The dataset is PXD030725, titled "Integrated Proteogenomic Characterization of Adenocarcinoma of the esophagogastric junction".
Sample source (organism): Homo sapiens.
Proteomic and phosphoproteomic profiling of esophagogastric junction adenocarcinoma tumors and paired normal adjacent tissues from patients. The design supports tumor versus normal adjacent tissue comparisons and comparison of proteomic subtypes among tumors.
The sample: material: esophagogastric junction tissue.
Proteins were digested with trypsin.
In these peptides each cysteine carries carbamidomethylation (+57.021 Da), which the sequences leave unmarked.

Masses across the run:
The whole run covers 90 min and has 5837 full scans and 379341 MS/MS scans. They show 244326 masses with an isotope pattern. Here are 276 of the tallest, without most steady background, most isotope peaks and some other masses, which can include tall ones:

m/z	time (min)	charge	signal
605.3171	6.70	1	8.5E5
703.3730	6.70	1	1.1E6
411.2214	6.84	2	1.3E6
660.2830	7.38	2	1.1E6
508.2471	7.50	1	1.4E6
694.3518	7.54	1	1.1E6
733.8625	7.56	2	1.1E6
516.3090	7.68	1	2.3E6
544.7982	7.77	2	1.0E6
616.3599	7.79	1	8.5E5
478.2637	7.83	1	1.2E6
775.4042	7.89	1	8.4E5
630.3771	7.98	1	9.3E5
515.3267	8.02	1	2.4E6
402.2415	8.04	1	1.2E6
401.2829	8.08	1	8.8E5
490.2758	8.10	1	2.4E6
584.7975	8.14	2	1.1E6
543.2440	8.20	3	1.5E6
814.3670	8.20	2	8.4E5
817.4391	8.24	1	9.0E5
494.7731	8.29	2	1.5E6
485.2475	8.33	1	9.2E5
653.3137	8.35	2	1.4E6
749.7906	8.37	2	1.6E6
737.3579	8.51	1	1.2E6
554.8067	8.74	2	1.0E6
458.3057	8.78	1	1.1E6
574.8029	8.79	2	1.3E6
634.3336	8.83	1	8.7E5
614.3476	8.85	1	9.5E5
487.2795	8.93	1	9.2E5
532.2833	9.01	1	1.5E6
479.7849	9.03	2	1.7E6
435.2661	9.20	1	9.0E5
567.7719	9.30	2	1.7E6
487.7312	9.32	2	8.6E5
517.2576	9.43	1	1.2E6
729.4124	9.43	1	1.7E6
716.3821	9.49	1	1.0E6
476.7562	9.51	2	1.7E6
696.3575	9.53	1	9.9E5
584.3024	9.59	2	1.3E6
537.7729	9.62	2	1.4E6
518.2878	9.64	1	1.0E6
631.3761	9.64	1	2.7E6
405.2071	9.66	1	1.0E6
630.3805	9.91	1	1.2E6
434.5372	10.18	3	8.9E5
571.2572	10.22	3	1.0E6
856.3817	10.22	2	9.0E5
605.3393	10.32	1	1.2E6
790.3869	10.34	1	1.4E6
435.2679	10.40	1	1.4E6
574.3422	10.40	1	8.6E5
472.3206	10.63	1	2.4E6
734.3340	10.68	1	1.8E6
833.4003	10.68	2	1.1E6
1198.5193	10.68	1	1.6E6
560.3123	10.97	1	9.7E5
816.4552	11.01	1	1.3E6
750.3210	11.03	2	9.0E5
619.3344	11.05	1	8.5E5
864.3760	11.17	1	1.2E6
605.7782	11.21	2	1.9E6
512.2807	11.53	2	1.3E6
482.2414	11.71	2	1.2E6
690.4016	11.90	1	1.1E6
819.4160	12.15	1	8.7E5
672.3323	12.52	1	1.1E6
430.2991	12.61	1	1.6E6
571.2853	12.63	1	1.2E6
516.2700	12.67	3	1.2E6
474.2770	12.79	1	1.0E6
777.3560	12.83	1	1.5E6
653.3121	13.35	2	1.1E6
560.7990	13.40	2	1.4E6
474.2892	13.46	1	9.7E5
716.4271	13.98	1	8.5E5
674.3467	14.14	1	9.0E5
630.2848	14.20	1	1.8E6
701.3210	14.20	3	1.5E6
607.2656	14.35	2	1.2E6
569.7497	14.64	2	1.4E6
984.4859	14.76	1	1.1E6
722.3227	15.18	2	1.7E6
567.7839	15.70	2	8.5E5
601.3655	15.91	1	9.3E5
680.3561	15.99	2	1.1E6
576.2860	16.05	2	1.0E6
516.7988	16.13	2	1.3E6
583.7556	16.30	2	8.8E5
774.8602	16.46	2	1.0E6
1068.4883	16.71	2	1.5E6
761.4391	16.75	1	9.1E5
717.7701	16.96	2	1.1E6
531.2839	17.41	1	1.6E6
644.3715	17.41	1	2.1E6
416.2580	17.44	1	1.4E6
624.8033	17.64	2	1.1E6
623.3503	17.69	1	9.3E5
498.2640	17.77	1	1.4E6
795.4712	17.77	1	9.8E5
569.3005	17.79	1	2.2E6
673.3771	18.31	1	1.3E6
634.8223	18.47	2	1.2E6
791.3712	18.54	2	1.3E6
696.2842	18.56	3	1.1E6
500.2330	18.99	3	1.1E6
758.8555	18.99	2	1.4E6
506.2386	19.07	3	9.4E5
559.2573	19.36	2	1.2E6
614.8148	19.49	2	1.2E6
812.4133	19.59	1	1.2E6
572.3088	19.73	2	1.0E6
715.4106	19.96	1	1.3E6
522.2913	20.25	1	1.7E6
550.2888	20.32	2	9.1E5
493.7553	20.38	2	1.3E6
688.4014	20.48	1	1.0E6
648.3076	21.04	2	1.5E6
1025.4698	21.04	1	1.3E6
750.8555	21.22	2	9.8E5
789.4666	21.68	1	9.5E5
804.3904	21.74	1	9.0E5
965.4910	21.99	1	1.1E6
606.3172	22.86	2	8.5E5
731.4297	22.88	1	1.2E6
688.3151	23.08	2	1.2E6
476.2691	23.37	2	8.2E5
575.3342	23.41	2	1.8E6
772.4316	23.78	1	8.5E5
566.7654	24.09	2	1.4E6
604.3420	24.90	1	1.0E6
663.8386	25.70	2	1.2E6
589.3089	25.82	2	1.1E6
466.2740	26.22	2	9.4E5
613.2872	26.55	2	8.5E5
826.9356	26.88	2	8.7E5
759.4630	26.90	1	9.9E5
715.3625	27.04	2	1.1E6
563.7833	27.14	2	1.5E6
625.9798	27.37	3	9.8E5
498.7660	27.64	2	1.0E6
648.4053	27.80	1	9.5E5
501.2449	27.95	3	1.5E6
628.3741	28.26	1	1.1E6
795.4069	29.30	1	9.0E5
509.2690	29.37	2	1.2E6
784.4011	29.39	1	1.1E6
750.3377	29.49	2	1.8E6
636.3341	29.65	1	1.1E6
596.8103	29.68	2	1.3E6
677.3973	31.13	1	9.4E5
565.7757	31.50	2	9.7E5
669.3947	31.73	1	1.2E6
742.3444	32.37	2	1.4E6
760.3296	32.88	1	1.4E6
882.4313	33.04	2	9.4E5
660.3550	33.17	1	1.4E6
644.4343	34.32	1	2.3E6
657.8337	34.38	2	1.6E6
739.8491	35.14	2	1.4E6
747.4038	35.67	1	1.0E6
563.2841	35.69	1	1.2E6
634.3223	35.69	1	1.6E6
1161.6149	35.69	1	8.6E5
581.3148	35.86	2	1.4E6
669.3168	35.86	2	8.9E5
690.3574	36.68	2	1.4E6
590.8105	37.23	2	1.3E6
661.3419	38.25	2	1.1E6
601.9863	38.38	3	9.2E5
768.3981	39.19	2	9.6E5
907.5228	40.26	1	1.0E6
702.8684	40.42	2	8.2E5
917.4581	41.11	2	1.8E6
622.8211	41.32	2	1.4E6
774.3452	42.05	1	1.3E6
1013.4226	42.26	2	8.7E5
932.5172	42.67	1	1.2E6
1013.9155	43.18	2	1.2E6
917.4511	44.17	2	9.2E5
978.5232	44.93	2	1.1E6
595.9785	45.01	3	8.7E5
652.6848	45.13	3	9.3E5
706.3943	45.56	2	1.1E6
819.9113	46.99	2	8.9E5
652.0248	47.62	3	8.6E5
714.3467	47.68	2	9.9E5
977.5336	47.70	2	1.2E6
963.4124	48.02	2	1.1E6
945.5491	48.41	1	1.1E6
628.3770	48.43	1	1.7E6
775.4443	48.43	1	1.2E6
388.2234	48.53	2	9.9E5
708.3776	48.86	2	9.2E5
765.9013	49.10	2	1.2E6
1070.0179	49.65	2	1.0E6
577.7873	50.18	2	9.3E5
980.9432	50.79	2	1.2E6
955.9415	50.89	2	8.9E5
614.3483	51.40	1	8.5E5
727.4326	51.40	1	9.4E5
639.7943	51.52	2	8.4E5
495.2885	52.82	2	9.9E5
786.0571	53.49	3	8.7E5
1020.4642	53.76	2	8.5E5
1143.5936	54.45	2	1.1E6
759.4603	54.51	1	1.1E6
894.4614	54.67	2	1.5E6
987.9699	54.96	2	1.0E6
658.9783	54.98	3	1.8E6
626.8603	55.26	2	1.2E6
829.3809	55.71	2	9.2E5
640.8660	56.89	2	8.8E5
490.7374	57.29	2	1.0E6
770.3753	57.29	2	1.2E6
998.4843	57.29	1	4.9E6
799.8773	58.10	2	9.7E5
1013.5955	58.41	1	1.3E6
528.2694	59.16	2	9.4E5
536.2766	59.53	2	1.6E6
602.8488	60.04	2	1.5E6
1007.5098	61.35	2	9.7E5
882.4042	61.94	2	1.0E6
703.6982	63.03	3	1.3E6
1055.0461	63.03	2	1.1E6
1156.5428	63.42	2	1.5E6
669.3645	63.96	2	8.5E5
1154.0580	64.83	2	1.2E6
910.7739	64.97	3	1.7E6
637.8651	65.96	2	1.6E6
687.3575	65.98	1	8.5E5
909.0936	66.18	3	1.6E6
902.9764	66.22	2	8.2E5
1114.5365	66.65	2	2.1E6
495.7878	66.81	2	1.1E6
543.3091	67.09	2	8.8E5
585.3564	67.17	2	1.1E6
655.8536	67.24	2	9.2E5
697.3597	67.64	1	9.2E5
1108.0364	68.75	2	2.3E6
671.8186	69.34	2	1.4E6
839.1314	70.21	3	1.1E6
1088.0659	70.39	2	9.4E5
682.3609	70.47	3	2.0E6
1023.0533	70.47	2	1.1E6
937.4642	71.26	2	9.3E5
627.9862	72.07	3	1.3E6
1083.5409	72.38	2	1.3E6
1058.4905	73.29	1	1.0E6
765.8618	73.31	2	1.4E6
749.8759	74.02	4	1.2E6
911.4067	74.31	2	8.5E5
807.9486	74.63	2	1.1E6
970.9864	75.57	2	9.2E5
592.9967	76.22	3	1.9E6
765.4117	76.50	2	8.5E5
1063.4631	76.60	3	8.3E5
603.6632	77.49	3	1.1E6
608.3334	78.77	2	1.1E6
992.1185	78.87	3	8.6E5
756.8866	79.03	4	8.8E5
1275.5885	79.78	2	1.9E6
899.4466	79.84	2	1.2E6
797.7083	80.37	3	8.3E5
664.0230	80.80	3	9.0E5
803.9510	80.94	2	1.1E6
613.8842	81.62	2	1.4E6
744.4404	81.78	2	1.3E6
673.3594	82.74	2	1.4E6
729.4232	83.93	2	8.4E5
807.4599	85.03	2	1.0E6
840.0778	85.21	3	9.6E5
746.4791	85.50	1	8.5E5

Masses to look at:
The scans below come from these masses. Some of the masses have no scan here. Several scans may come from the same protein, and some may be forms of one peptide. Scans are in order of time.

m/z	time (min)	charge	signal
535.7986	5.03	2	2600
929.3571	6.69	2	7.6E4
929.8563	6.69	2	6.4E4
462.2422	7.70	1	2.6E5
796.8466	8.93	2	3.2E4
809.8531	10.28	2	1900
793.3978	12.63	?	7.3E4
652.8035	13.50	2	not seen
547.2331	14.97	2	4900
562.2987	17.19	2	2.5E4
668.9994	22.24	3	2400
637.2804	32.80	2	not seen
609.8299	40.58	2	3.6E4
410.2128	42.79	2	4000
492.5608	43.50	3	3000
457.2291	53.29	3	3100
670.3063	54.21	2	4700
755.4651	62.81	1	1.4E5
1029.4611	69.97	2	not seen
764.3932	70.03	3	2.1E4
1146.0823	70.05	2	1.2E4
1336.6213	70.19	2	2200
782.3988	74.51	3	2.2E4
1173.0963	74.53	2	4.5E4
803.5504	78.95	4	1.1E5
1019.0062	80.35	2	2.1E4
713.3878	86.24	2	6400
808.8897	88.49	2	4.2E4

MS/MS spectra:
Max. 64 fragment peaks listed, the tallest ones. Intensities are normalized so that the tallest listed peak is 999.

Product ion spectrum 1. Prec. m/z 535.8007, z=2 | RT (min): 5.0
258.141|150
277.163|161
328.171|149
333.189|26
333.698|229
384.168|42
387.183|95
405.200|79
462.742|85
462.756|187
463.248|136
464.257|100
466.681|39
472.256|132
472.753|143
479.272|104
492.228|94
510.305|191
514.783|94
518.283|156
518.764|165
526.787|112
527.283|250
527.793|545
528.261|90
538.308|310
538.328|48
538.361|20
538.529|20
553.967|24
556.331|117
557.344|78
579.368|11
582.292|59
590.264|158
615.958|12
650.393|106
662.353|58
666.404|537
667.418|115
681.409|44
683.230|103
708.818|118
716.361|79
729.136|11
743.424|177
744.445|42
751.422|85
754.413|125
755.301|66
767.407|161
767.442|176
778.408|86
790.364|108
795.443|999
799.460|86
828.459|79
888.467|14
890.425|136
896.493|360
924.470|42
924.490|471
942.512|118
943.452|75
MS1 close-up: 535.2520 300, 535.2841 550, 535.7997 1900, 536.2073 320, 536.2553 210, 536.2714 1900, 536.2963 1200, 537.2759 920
Peptide: NGRPLKEEK
P(correct): 90%
Fragment annotation: 405.200 (y3), 743.424 (y6), 328.171 (b3), 538.308 (b5), 666.404 (b6), 795.443 (b7), 924.490 (b8), 462.742 (b8^2), 258.141 (y2-H2O), 387.183 (y3-H2O), 778.408 (b7-NH3), 896.493 (a8), 526.787 (p-H2O^2), 527.283 (p-NH3^2)

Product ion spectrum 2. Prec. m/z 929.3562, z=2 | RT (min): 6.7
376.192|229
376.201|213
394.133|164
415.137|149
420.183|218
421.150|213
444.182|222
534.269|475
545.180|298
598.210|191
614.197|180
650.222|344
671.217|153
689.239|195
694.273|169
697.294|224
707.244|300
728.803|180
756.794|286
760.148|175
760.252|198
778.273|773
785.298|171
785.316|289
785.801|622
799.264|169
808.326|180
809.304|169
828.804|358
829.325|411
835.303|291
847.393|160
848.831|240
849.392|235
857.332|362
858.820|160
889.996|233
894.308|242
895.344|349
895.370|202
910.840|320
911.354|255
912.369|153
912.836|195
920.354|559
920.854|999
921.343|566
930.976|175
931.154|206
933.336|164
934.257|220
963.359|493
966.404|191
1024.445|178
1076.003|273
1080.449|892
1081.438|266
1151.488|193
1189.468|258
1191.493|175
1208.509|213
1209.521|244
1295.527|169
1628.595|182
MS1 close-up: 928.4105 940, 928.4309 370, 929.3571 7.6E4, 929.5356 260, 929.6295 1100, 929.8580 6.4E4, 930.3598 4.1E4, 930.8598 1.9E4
Peptide: SGGSGGCSGAGGASNCGTGSGR
P(correct): 99%
Fragment annotation: 376.192 (y4), 534.269 (y6), 808.326 (y8), 895.370 (y9), 966.404 (y10), 1080.449 (y12), 1151.488 (y13), 1208.509 (y14), 1295.527 (y15), 756.794 (y17^2), 785.316 (y18^2), 857.332 (y20^2), 650.222 (b8), 707.244 (b9), 778.273 (b10), 835.303 (b11), 963.359 (b13), 1191.493 (y14-NH3), 848.831 (y20-NH3^2), 545.180 (b7-H2O), 689.239 (b9-H2O), 920.354 (p-H2O^2), 920.854 (p-NH3^2), 1209.521 (y14 13C)

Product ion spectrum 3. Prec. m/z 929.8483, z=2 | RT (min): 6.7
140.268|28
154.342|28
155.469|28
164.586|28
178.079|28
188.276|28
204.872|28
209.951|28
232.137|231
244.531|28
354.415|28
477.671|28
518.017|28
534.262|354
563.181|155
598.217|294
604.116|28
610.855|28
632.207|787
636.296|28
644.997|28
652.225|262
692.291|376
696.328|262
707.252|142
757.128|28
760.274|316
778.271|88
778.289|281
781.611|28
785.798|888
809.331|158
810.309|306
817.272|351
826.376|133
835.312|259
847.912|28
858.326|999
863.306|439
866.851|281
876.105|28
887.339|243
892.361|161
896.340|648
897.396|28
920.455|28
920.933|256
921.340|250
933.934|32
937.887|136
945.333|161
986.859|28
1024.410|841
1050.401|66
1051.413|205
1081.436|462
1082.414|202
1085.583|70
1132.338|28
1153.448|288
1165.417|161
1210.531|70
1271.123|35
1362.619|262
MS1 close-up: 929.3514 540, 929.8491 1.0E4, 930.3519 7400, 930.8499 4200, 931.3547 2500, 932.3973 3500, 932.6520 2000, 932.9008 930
Compared with scan 2, the neutral mass is about 0.98 Da heavier. The peaks in common include that scan's b9, b10, b11 and y6. Moved by the same mass, divided by the ion's charge: that scan's y9 to 896.340, y12 to 1081.436, y18^2 to 785.798.
Peptide: SGGSGGCSGAGGASN(+0.98)CGTGSGR
P(correct): 55%
Could also be: anything else (prob. 45%)
Fragment annotation: 232.137 (y2), 534.262 (y6), 809.331 (y8), 896.340 (y9), 1024.410 (y11), 1081.436 (y12), 785.798 (y18^2), 563.181 (b7), 707.252 (b9), 778.271 (b10), 835.312 (b11), 1050.401 (b14), 1165.417 (b15), 632.207 (b8-H2O), 760.274 (b10-H2O), 945.333 (b13-H2O), 921.340 (p-NH3^2)

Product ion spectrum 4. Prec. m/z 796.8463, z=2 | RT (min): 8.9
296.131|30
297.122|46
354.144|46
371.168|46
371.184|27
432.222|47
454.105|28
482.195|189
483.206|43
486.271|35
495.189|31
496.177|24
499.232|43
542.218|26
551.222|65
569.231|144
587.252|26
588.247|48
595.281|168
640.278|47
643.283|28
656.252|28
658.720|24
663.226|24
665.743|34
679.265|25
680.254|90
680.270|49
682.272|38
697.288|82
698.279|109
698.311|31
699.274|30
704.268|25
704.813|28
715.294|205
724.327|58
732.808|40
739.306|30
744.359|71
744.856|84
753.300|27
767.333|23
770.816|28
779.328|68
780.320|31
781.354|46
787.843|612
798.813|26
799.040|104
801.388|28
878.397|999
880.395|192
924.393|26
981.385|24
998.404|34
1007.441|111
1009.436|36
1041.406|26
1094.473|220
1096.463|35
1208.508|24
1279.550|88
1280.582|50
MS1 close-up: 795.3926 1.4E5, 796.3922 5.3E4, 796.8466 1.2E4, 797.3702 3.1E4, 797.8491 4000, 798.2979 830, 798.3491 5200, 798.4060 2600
Peptide: QGQGQSEPGEYEQR
P(correct): 99%
Fragment annotation: 432.222 (y3), 595.281 (y4), 724.327 (y5), 781.354 (y6), 878.397 (y7), 1007.441 (y8), 1094.473 (y9), 1279.550 (y11), 640.278 (y11^2), 732.808 (y13^2), 371.168 (b4), 499.232 (b5), 715.294 (b7), 998.404 (b10), 296.131 (b3-H2O), 297.122 (b3-NH3), 354.144 (b4-NH3), 482.195 (b5-NH3), 569.231 (b6-NH3), 697.288 (b7-H2O), 698.279 (b7-NH3), 981.385 (b10-NH3), 787.843 (p-H2O^2)

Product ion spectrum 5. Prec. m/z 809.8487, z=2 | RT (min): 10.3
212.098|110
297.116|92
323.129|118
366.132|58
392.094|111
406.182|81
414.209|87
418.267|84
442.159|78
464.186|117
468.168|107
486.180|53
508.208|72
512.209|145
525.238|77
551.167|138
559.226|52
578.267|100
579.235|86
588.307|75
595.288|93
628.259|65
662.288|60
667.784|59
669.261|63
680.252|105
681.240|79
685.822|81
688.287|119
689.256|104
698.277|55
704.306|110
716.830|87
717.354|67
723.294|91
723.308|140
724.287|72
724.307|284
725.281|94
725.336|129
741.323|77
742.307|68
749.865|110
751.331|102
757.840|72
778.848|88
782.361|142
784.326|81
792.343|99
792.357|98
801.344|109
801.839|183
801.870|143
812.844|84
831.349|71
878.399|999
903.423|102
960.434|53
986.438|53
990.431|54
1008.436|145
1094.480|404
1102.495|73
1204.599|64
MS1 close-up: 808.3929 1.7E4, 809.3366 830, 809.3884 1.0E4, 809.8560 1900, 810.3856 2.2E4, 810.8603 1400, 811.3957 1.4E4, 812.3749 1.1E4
Peptide: (+26.02)-QGQGQSEPGEYEQR
P(correct): 25%
Could also be: anything else (prob. 75%)
Fragment annotation: 595.288 (y4), 878.399 (y7), 1094.480 (y9), 704.306 (y12^2), 525.238 (b5), 741.323 (b7), 414.209 (y3-H2O), 578.267 (y4-NH3), 990.431 (y8-NH3), 724.307 (y13-NH3^2), 323.129 (b3-NH3), 508.208 (b5-NH3), 723.308 (b7-H2O), 724.287 (b7-NH3), 801.344 (p-NH3^2), 801.839 (p-NH3^2 13C)

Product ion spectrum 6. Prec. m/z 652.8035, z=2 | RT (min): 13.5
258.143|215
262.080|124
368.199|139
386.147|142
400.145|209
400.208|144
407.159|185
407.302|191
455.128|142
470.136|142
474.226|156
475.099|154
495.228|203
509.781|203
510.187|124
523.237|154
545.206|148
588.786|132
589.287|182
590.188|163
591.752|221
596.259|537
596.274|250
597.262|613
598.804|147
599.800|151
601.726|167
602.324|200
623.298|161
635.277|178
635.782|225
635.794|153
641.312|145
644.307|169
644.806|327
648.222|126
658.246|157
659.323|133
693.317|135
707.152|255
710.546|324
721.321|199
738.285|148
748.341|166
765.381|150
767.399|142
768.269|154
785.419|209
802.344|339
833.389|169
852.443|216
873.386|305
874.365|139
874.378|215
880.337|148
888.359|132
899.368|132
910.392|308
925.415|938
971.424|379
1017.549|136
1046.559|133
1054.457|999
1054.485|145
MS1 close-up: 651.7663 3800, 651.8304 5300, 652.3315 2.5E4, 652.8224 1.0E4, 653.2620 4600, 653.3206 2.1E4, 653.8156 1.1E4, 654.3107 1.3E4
Peptide: LHECYGQEIR
P(correct): 99%
Fragment annotation: 602.324 (y5), 765.381 (y6), 925.415 (y7), 1054.457 (y8), 596.259 (y9^2), 888.359 (b7)

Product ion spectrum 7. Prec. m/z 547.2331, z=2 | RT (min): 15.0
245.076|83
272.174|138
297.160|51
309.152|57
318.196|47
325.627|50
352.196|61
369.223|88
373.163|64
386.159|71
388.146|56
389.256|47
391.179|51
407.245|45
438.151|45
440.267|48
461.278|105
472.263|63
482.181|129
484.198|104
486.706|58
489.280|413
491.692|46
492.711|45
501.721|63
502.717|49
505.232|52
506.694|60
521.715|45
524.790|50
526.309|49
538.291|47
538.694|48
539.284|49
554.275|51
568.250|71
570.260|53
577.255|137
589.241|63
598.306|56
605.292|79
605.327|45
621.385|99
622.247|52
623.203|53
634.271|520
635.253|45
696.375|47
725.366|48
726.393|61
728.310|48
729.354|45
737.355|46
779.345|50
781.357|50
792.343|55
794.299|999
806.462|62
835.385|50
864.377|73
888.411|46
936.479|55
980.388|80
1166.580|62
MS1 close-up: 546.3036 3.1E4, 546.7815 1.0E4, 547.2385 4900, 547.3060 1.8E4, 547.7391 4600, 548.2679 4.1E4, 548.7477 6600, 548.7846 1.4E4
Peptide: LWCGCQNR
P(correct): 99%
Fragment annotation: 577.255 (y4), 634.271 (y5), 794.299 (y6), 980.388 (y7), 482.181 (y7-NH3^2), 272.174 (a2)

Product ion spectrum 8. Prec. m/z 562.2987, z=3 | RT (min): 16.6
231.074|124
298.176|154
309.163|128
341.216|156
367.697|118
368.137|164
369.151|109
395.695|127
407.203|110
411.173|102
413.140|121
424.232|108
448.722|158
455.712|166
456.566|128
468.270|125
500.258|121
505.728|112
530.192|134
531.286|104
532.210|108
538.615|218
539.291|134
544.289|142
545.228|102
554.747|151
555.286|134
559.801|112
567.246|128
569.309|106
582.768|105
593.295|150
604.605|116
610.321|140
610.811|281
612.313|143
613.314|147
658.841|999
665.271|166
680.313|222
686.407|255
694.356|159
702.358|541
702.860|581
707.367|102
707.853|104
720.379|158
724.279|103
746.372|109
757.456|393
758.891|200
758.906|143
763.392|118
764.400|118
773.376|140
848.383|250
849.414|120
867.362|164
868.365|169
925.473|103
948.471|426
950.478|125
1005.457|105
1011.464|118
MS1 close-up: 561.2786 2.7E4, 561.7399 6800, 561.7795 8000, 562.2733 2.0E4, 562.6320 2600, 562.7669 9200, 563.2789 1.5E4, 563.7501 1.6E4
Peptide: APLSPTGLGQGHTGHVR
P(correct): 99%
Fragment annotation: 468.270 (y4), 569.309 (y5), 763.392 (y7), 948.471 (y9), 531.286 (y10^2), 559.801 (y11^2), 610.321 (y12^2), 658.841 (y13^2), 702.358 (y14^2), 758.906 (y15^2), 746.372 (y7-NH3), 298.176 (internal-PLS), 702.860 (y14^2 13C)

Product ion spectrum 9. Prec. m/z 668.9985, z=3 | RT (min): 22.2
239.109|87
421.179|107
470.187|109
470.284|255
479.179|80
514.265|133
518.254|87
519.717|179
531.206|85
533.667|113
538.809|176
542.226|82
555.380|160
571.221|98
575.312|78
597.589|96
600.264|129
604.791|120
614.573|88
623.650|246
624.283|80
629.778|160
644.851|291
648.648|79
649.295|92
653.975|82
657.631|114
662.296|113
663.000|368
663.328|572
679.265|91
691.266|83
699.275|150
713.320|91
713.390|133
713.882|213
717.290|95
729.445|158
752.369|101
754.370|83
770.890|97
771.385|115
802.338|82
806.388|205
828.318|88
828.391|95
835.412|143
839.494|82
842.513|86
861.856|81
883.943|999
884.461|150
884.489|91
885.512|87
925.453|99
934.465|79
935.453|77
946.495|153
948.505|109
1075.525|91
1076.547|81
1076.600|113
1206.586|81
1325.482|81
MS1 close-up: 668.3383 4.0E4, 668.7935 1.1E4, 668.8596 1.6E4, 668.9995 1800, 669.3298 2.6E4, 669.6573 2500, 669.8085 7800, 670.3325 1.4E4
Peptide: HTPEDHPDHPLLLEAQR
P(correct): 99%
Fragment annotation: 842.513 (y7), 470.284 (y8^2), 1076.600 (y9), 538.809 (y9^2), 644.851 (y11^2), 713.390 (y12^2), 770.890 (y13^2), 835.412 (y14^2), 883.943 (y15^2), 934.465 (y16^2), 239.109 (b2), 717.290 (b6), 925.453 (y16-H2O^2), 699.275 (b6-H2O), 629.778 (b11-H2O^2), 663.000 (p-H2O^3), 663.328 (p-NH3^3), 691.266 (internal-PEDHPD), 771.385 (y13^2 13C)

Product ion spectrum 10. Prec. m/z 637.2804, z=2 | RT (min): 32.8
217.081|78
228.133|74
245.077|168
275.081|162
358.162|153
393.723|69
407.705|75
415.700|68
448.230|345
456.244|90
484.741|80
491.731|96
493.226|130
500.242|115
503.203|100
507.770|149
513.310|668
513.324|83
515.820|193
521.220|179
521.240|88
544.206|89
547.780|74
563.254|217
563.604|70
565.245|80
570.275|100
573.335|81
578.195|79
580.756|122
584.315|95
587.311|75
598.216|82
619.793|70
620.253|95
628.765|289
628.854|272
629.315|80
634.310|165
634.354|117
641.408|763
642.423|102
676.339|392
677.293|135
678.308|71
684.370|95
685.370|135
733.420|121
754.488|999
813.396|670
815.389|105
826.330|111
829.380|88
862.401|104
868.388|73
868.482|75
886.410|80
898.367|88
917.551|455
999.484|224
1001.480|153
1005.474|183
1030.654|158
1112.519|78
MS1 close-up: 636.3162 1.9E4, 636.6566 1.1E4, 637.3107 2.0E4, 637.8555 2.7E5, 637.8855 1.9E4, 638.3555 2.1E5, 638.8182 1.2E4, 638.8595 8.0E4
Peptide: NCWHLDAAMR
P(correct): 99%
Fragment annotation: 448.230 (y4), 563.254 (y5), 676.339 (y6), 813.396 (y7), 999.484 (y8), 500.242 (y8^2), 275.081 (b2), 598.216 (b4), 826.330 (b6), 491.731 (y8-NH3^2), 628.765 (p-NH3^2)

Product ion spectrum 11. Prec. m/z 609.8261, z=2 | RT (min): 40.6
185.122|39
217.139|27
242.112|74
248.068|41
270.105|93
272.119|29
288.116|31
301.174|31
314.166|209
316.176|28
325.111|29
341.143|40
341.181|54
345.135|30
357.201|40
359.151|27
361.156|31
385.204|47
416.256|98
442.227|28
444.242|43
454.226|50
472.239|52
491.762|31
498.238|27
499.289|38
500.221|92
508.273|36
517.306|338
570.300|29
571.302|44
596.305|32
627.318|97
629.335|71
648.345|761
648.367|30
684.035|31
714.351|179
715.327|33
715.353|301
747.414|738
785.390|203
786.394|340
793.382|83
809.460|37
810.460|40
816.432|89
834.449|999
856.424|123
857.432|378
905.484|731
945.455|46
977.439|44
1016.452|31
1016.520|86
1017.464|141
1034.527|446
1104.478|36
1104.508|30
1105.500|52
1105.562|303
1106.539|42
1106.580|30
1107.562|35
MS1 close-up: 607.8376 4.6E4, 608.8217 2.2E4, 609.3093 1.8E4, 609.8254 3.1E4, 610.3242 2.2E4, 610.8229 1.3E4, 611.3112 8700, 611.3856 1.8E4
Peptide: LAEASVMTQLR
P(correct): 99%
Fragment annotation: 416.256 (y3), 517.306 (y4), 648.345 (y5), 747.414 (y6), 834.449 (y7), 905.484 (y8), 1034.527 (y9), 1105.562 (y10), 314.166 (b3), 385.204 (b4), 472.239 (b5), 571.302 (b6), 499.289 (y4-H2O), 816.432 (y7-H2O), 444.242 (y8-H2O^2), 1016.520 (y9-H2O), 454.226 (b5-H2O), 785.390 (b8-H2O), 270.105 (internal-EAS-H2O), 288.116 (internal-EAS), 359.151 (internal-AEAS)

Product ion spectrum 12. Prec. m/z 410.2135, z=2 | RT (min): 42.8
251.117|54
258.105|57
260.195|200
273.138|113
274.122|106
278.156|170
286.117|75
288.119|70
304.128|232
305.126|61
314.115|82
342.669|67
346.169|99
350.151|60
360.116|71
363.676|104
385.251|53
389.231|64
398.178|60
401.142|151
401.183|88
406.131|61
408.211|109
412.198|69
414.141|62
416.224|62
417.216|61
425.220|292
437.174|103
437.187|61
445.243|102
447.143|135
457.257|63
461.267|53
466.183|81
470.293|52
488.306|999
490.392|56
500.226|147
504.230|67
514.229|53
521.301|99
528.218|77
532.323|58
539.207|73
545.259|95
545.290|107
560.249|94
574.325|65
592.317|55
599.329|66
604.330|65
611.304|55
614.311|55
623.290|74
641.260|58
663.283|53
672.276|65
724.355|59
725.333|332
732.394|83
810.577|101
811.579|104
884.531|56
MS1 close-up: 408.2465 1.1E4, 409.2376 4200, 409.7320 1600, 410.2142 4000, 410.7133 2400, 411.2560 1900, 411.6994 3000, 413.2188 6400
Peptide: no reliable match

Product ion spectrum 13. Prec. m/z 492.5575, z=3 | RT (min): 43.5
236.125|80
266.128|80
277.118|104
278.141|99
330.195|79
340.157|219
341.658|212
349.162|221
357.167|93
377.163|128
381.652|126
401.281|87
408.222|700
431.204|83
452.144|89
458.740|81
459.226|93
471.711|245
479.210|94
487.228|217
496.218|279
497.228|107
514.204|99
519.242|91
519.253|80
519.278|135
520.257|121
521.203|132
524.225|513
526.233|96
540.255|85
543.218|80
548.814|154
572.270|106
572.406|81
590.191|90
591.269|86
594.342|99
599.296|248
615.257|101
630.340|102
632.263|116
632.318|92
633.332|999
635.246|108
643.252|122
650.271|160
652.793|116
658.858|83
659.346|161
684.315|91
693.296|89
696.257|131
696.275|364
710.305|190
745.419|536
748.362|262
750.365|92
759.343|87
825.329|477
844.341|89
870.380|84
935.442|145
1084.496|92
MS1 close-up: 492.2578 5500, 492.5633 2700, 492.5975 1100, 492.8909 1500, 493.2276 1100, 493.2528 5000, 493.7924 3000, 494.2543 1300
Peptide: EAGHFWDPQNFK
P(correct): 90%
Fragment annotation: 408.222 (y3), 633.332 (y5), 748.362 (y6), 519.253 (y4-NH3), 377.163 (b4-H2O), 524.225 (b5-H2O), 710.305 (b6-H2O), 825.329 (b7-H2O), 487.228 (internal-PQNF)

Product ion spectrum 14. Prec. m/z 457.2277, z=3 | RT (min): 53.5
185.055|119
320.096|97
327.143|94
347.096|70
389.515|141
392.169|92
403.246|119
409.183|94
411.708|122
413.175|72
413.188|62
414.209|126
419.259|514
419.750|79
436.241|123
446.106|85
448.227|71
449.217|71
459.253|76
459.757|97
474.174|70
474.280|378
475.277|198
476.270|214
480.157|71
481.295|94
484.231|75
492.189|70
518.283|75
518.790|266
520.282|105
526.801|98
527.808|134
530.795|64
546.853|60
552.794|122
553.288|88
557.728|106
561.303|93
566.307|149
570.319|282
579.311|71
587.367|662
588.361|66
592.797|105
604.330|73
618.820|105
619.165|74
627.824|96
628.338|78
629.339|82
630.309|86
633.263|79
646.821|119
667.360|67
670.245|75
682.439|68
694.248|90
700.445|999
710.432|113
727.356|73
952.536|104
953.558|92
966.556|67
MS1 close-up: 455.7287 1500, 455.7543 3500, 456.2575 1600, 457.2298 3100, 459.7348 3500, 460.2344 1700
Peptide: DDSTNHLLLWR
P(correct): 99%
Fragment annotation: 474.280 (y3), 587.367 (y4), 700.445 (y5), 419.259 (y6^2), 526.801 (y8^2), 570.319 (y9^2), 627.824 (y10^2), 670.245 (b6), 392.169 (b7^2), 518.283 (y8-NH3^2), 618.820 (y10-H2O^2)

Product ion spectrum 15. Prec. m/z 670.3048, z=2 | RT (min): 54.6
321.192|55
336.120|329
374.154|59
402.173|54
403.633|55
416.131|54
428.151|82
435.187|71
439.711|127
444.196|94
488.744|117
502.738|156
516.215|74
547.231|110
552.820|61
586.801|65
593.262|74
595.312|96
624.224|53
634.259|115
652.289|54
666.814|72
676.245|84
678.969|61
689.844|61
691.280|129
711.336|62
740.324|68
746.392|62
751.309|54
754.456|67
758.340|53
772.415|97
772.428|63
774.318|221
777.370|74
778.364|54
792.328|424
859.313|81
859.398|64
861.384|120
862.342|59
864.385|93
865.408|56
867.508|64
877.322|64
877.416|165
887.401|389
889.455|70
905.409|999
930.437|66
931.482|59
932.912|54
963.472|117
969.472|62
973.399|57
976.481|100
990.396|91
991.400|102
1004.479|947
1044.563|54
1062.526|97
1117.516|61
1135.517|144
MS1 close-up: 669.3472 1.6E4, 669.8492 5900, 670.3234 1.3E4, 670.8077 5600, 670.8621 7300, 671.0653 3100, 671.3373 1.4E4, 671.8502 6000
Peptide: FFDHSGTLVMDA
P(correct): 99%
Fragment annotation: 336.120 (y3), 435.187 (y4), 930.437 (y9), 547.231 (b4), 634.259 (b5), 691.280 (b6), 792.328 (b7), 905.409 (b8), 1004.479 (b9), 502.738 (b9^2), 1135.517 (b10), 774.318 (b7-H2O), 887.401 (b8-H2O), 1117.516 (b10-H2O), 877.416 (a8), 976.481 (a9)

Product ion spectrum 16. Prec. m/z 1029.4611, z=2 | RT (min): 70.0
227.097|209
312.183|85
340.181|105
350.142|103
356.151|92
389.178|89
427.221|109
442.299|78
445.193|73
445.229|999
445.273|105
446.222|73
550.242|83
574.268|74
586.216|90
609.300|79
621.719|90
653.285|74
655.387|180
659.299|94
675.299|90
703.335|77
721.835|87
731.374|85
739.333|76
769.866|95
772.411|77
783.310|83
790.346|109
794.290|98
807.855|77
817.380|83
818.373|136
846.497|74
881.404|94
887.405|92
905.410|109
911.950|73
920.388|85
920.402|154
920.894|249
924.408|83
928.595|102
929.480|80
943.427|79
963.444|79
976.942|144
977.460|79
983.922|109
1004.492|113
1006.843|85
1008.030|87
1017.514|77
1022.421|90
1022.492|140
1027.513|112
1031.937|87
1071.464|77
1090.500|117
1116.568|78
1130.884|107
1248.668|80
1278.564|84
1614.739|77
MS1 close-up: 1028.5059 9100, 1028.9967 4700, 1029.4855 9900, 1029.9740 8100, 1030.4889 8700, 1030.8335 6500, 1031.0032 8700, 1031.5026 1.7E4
Peptide: FFDHSGTLVMDAYEPEIS
P(correct): 90%
Fragment annotation: 445.229 (y4), 574.268 (y5), 905.410 (b8), 1004.492 (b9), 920.402 (b16^2), 976.942 (b17^2), 427.221 (y4-H2O), 790.346 (y7-H2O), 887.405 (b8-H2O)

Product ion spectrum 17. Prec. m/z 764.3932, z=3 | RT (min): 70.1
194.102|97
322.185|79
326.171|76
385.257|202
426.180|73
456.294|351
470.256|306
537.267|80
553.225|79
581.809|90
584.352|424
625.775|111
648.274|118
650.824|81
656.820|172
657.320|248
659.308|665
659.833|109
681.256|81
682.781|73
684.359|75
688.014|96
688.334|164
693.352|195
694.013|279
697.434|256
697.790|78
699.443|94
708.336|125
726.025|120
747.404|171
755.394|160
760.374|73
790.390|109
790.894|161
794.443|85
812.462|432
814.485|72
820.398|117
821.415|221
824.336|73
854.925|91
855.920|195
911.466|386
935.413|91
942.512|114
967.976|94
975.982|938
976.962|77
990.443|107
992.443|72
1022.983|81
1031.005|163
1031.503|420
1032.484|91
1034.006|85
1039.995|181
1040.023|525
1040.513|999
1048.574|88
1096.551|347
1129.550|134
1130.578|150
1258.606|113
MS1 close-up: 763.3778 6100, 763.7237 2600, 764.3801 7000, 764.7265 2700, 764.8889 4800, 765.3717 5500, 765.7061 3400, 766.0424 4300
Peptide: VLQEIEAHIEGMEDLQAPLR
P(correct): 99%
Fragment annotation: 385.257 (y3), 456.294 (y4), 584.352 (y5), 697.434 (y6), 812.462 (y7), 1129.550 (y10), 1258.606 (y11), 790.390 (y14^2), 854.925 (y15^2), 911.466 (y16^2), 975.982 (y17^2), 1040.023 (y18^2), 1096.551 (y19^2), 470.256 (b4), 581.809 (b10^2), 794.443 (y7-H2O), 1031.005 (y18-H2O^2), 1031.503 (y18-NH3^2), 322.185 (internal-AHI), 790.894 (y14^2 13C)

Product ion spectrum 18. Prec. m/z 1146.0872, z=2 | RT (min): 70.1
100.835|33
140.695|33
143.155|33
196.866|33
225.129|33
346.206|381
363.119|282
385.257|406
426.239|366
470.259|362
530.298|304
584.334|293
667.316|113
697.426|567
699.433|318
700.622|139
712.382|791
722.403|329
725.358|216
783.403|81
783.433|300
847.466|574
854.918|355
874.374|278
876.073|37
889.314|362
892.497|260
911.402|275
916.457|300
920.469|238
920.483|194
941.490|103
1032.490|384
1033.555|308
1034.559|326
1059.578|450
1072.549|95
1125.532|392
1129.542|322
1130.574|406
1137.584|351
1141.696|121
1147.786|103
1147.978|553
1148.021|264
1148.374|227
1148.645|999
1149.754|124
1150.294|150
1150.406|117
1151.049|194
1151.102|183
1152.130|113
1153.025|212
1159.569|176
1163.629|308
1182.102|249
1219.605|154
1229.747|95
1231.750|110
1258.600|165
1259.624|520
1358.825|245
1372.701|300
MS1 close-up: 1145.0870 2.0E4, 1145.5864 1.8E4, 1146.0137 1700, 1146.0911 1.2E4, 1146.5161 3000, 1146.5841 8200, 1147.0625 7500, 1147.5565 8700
The same neutral mass as scan 17, in a different charge state and at about the same time. Shared peaks include scan 17's b4, y3, y6, y11 and y15^2.
Peptide: VLQEIEAHIEGMEDLQAPLR
P(correct): 99%
Fragment annotation: 385.257 (y3), 697.426 (y6), 941.490 (y8), 1072.549 (y9), 1258.600 (y11), 854.918 (y15^2), 470.259 (b4), 712.382 (b6), 783.433 (b7), 920.483 (b8), 1033.555 (b9), 667.316 (b12-NH3^2), 1137.584 (p-NH3^2), 1034.559 (b9 13C)

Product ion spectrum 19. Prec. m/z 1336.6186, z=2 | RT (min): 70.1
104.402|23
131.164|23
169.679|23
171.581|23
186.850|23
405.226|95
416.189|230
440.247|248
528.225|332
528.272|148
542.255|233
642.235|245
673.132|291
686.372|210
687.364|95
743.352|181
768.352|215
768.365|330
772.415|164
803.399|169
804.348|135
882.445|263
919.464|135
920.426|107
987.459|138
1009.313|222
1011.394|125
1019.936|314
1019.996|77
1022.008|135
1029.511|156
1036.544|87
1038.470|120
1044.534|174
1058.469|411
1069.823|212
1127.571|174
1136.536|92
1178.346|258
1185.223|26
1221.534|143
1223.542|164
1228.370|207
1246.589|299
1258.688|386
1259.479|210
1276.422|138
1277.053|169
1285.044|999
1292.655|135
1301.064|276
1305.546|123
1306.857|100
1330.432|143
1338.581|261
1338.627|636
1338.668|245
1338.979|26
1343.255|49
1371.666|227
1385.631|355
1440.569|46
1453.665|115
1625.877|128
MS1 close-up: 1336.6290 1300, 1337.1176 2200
Peptide: GFGRHSHDEISILSPLSQCCMIK
P(correct): 40%
Could also be: M(+15.99)IVFGGEDRSDLFLPDSQTNEER isolated at M+1 (prob. 5%); anything else (prob. 55%)
The fragments do not clearly separate these candidates.
Fragment annotation (first sequence): 1136.536 (b10), 1223.542 (b11)

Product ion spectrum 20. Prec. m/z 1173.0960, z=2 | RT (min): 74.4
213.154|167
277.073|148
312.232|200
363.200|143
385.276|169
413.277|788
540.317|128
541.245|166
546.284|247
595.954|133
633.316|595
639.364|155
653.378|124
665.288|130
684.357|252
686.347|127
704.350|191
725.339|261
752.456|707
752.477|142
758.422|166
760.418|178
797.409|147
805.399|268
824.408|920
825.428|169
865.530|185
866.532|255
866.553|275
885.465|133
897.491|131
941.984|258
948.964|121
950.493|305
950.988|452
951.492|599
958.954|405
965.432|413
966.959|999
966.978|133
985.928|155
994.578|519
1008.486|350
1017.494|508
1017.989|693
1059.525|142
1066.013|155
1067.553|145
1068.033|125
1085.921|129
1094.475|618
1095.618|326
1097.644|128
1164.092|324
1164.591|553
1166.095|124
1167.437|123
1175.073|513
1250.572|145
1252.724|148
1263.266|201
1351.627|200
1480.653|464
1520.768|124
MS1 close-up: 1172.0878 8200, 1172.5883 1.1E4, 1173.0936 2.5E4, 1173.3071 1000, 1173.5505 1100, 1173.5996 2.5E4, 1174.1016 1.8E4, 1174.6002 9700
Peptide: VLVTPELLETGVECTASNDLGK
P(correct): 99%
Fragment annotation: 546.284 (y5), 633.316 (y6), 704.350 (y7), 805.399 (y8), 965.432 (y9), 1094.475 (y10), 1250.572 (y12), 1351.627 (y13), 1480.653 (y14), 966.959 (y18^2), 1017.494 (y19^2), 312.232 (b3), 413.277 (b4), 639.364 (b6), 752.456 (b7), 865.530 (b8), 994.578 (b9), 1095.618 (b10), 686.347 (y7-H2O), 1008.486 (y19-H2O^2), 1164.092 (p-H2O^2), 1164.591 (p-NH3^2), 1017.989 (y19^2 13C)

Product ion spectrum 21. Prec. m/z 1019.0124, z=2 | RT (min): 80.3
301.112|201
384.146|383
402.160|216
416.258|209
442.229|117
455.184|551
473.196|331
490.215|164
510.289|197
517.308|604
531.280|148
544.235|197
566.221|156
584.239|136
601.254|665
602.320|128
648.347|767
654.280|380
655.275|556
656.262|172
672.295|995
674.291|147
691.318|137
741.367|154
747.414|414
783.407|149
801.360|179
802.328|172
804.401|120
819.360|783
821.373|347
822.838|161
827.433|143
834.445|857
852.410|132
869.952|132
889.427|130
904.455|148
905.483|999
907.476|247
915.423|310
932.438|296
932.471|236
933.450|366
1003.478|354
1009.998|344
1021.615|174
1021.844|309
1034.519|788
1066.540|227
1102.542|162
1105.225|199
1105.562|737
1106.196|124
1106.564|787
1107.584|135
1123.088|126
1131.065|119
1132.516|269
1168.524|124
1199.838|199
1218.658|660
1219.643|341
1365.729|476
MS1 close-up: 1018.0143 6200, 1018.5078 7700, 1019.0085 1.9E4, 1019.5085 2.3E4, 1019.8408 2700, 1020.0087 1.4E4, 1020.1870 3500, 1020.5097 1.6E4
Against scan 11, this peptide measures about 818.37 Da heavier. Shared peaks include that scan's y3, y4, y5, y6, y7, y8, y9 and y10. Moved by the same mass: scan 11's b3 to 1132.516 (b11 here).
Peptide: NDATAQAFLAEASVMTQLR
P(correct): 98%
Fragment annotation: 416.258 (y3), 517.308 (y4), 648.347 (y5), 747.414 (y6), 834.445 (y7), 905.483 (y8), 1034.519 (y9), 1105.562 (y10), 1218.658 (y11), 1365.729 (y12), 904.455 (y17^2), 301.112 (b3), 402.160 (b4), 473.196 (b5), 601.254 (b6), 672.295 (b7), 819.360 (b8), 932.438 (b9), 1003.478 (b10), 1132.516 (b11), 384.146 (b4-H2O), 455.184 (b5-H2O), 654.280 (b7-H2O), 802.328 (b8-NH3), 915.423 (b9-NH3), 1009.998 (p-H2O^2), 1106.564 (y10 13C)

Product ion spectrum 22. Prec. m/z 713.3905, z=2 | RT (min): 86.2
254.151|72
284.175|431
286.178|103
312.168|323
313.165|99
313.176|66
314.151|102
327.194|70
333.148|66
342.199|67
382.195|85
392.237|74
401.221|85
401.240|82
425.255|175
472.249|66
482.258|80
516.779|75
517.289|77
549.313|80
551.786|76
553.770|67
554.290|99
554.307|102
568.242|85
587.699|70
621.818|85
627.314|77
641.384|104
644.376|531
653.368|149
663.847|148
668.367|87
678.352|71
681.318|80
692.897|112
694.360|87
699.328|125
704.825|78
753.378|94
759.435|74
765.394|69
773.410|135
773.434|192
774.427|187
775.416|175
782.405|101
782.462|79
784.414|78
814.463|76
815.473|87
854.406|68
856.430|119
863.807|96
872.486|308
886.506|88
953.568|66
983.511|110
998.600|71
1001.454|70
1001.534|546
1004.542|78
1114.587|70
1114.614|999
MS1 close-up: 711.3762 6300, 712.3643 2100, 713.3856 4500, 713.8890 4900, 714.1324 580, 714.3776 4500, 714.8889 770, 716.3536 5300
Peptide: (+26.02)-VWLEVEPVGMLK
P(correct): 35%
Could also be: anything else (prob. 65%)
Fragment annotation: 644.376 (y6), 773.434 (y7), 872.486 (y8), 1001.534 (y9), 1114.614 (y10), 312.168 (b2), 425.255 (b3), 554.290 (b4), 653.368 (b5), 782.405 (b6), 983.511 (y9-H2O), 284.175 (a2), 254.151 (internal-PVG), 342.199 (internal-LEV), 401.221 (internal-VGML)

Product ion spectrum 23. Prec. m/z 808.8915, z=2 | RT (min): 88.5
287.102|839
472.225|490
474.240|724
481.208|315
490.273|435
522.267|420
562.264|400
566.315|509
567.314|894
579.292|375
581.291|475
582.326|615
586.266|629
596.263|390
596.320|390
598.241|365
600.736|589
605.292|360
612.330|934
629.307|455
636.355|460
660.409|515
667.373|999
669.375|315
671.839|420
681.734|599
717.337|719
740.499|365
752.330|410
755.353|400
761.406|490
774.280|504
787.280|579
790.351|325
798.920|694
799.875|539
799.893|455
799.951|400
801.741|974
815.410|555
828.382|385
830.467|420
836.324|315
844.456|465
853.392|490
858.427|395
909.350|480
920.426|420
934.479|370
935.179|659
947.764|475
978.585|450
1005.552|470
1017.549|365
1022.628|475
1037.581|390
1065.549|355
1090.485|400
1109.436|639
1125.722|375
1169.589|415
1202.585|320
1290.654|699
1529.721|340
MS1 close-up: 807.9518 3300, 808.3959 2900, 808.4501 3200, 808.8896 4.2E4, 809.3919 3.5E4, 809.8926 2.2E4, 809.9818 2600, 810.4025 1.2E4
Peptide: not identified

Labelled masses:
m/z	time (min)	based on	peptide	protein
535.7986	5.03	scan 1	NGRPLKEEK	MCAM
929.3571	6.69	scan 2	SGGSGGCSGAGGASNCGTGSGR	SPCS2
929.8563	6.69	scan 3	SGGSGGCSGAGGASN(+0.98)CGTGSGR (uncertain)	SPCS2, if the peptide is right
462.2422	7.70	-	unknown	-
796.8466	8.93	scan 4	QGQGQSEPGEYEQR	MCAM
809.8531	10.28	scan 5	(+26.02)-QGQGQSEPGEYEQR (only a guess)	MCAM, if the peptide is right
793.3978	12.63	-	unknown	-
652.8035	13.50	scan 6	LHECYGQEIR	PHETA1
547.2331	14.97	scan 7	LWCGCQNR	ARHGEF17
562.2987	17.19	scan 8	APLSPTGLGQGHTGHVR	ARHGEF17
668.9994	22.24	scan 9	HTPEDHPDHPLLLEAQR	ARHGEF17
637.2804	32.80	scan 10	NCWHLDAAMR	CSK
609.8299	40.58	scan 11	LAEASVMTQLR	CSK
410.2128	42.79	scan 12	unknown	-
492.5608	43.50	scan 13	EAGHFWDPQNFK	ARHGEF17
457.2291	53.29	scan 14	DDSTNHLLLWR	ARHGEF17
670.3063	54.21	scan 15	FFDHSGTLVMDA	SPCS2
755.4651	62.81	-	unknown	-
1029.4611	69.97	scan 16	FFDHSGTLVMDAYEPEIS	SPCS2
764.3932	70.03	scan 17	VLQEIEAHIEGMEDLQAPLR	ARHGEF17
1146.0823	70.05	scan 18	VLQEIEAHIEGMEDLQAPLR	ARHGEF17
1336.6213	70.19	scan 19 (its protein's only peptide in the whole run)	GFGRHSHDEISILSPLSQCCMIK (only a guess)	FAM20A, if the peptide is right (rests on one peptide)
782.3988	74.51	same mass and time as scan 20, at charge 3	VLVTPELLETGVECTASNDLGK	MCAM
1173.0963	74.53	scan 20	VLVTPELLETGVECTASNDLGK	MCAM
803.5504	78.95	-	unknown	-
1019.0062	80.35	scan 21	NDATAQAFLAEASVMTQLR	CSK
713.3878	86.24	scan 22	(+26.02)-VWLEVEPVGMLK (only a guess)	MCAM, if the peptide is right
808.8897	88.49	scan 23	unknown	-

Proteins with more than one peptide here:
- Scans 1, 4 and 20: 3 peptides of Cell surface glycoprotein MUC18 (MCAM, P43121). These scans cover residues 78-91, 177-185 and 486-507 of its 646 residues. Scans 5 and 22 may belong here too.
- Scans 2, 15 and 16: 3 peptides of Signal peptidase complex subunit 2 (SPCS2, Q15005). These scans cover residues 11-32 and 196-213 of its 226 residues. Scan 3 may belong here too.
- Scans 7, 8, 9, 13, 14, 17 and 18: 6 peptides of Rho guanine nucleotide exchange factor 17 (ARHGEF17, Q96PE2). These scans cover residues 1226-1242, 1267-1286, 1799-1810, 1831-1838, 1958-1974 and 2052-2062 of its 2063 residues.
- Scans 10, 11 and 21: 3 peptides of Tyrosine-protein kinase CSK (CSK, P41240). These scans cover residues 226-244 and 421-430 of its 450 residues.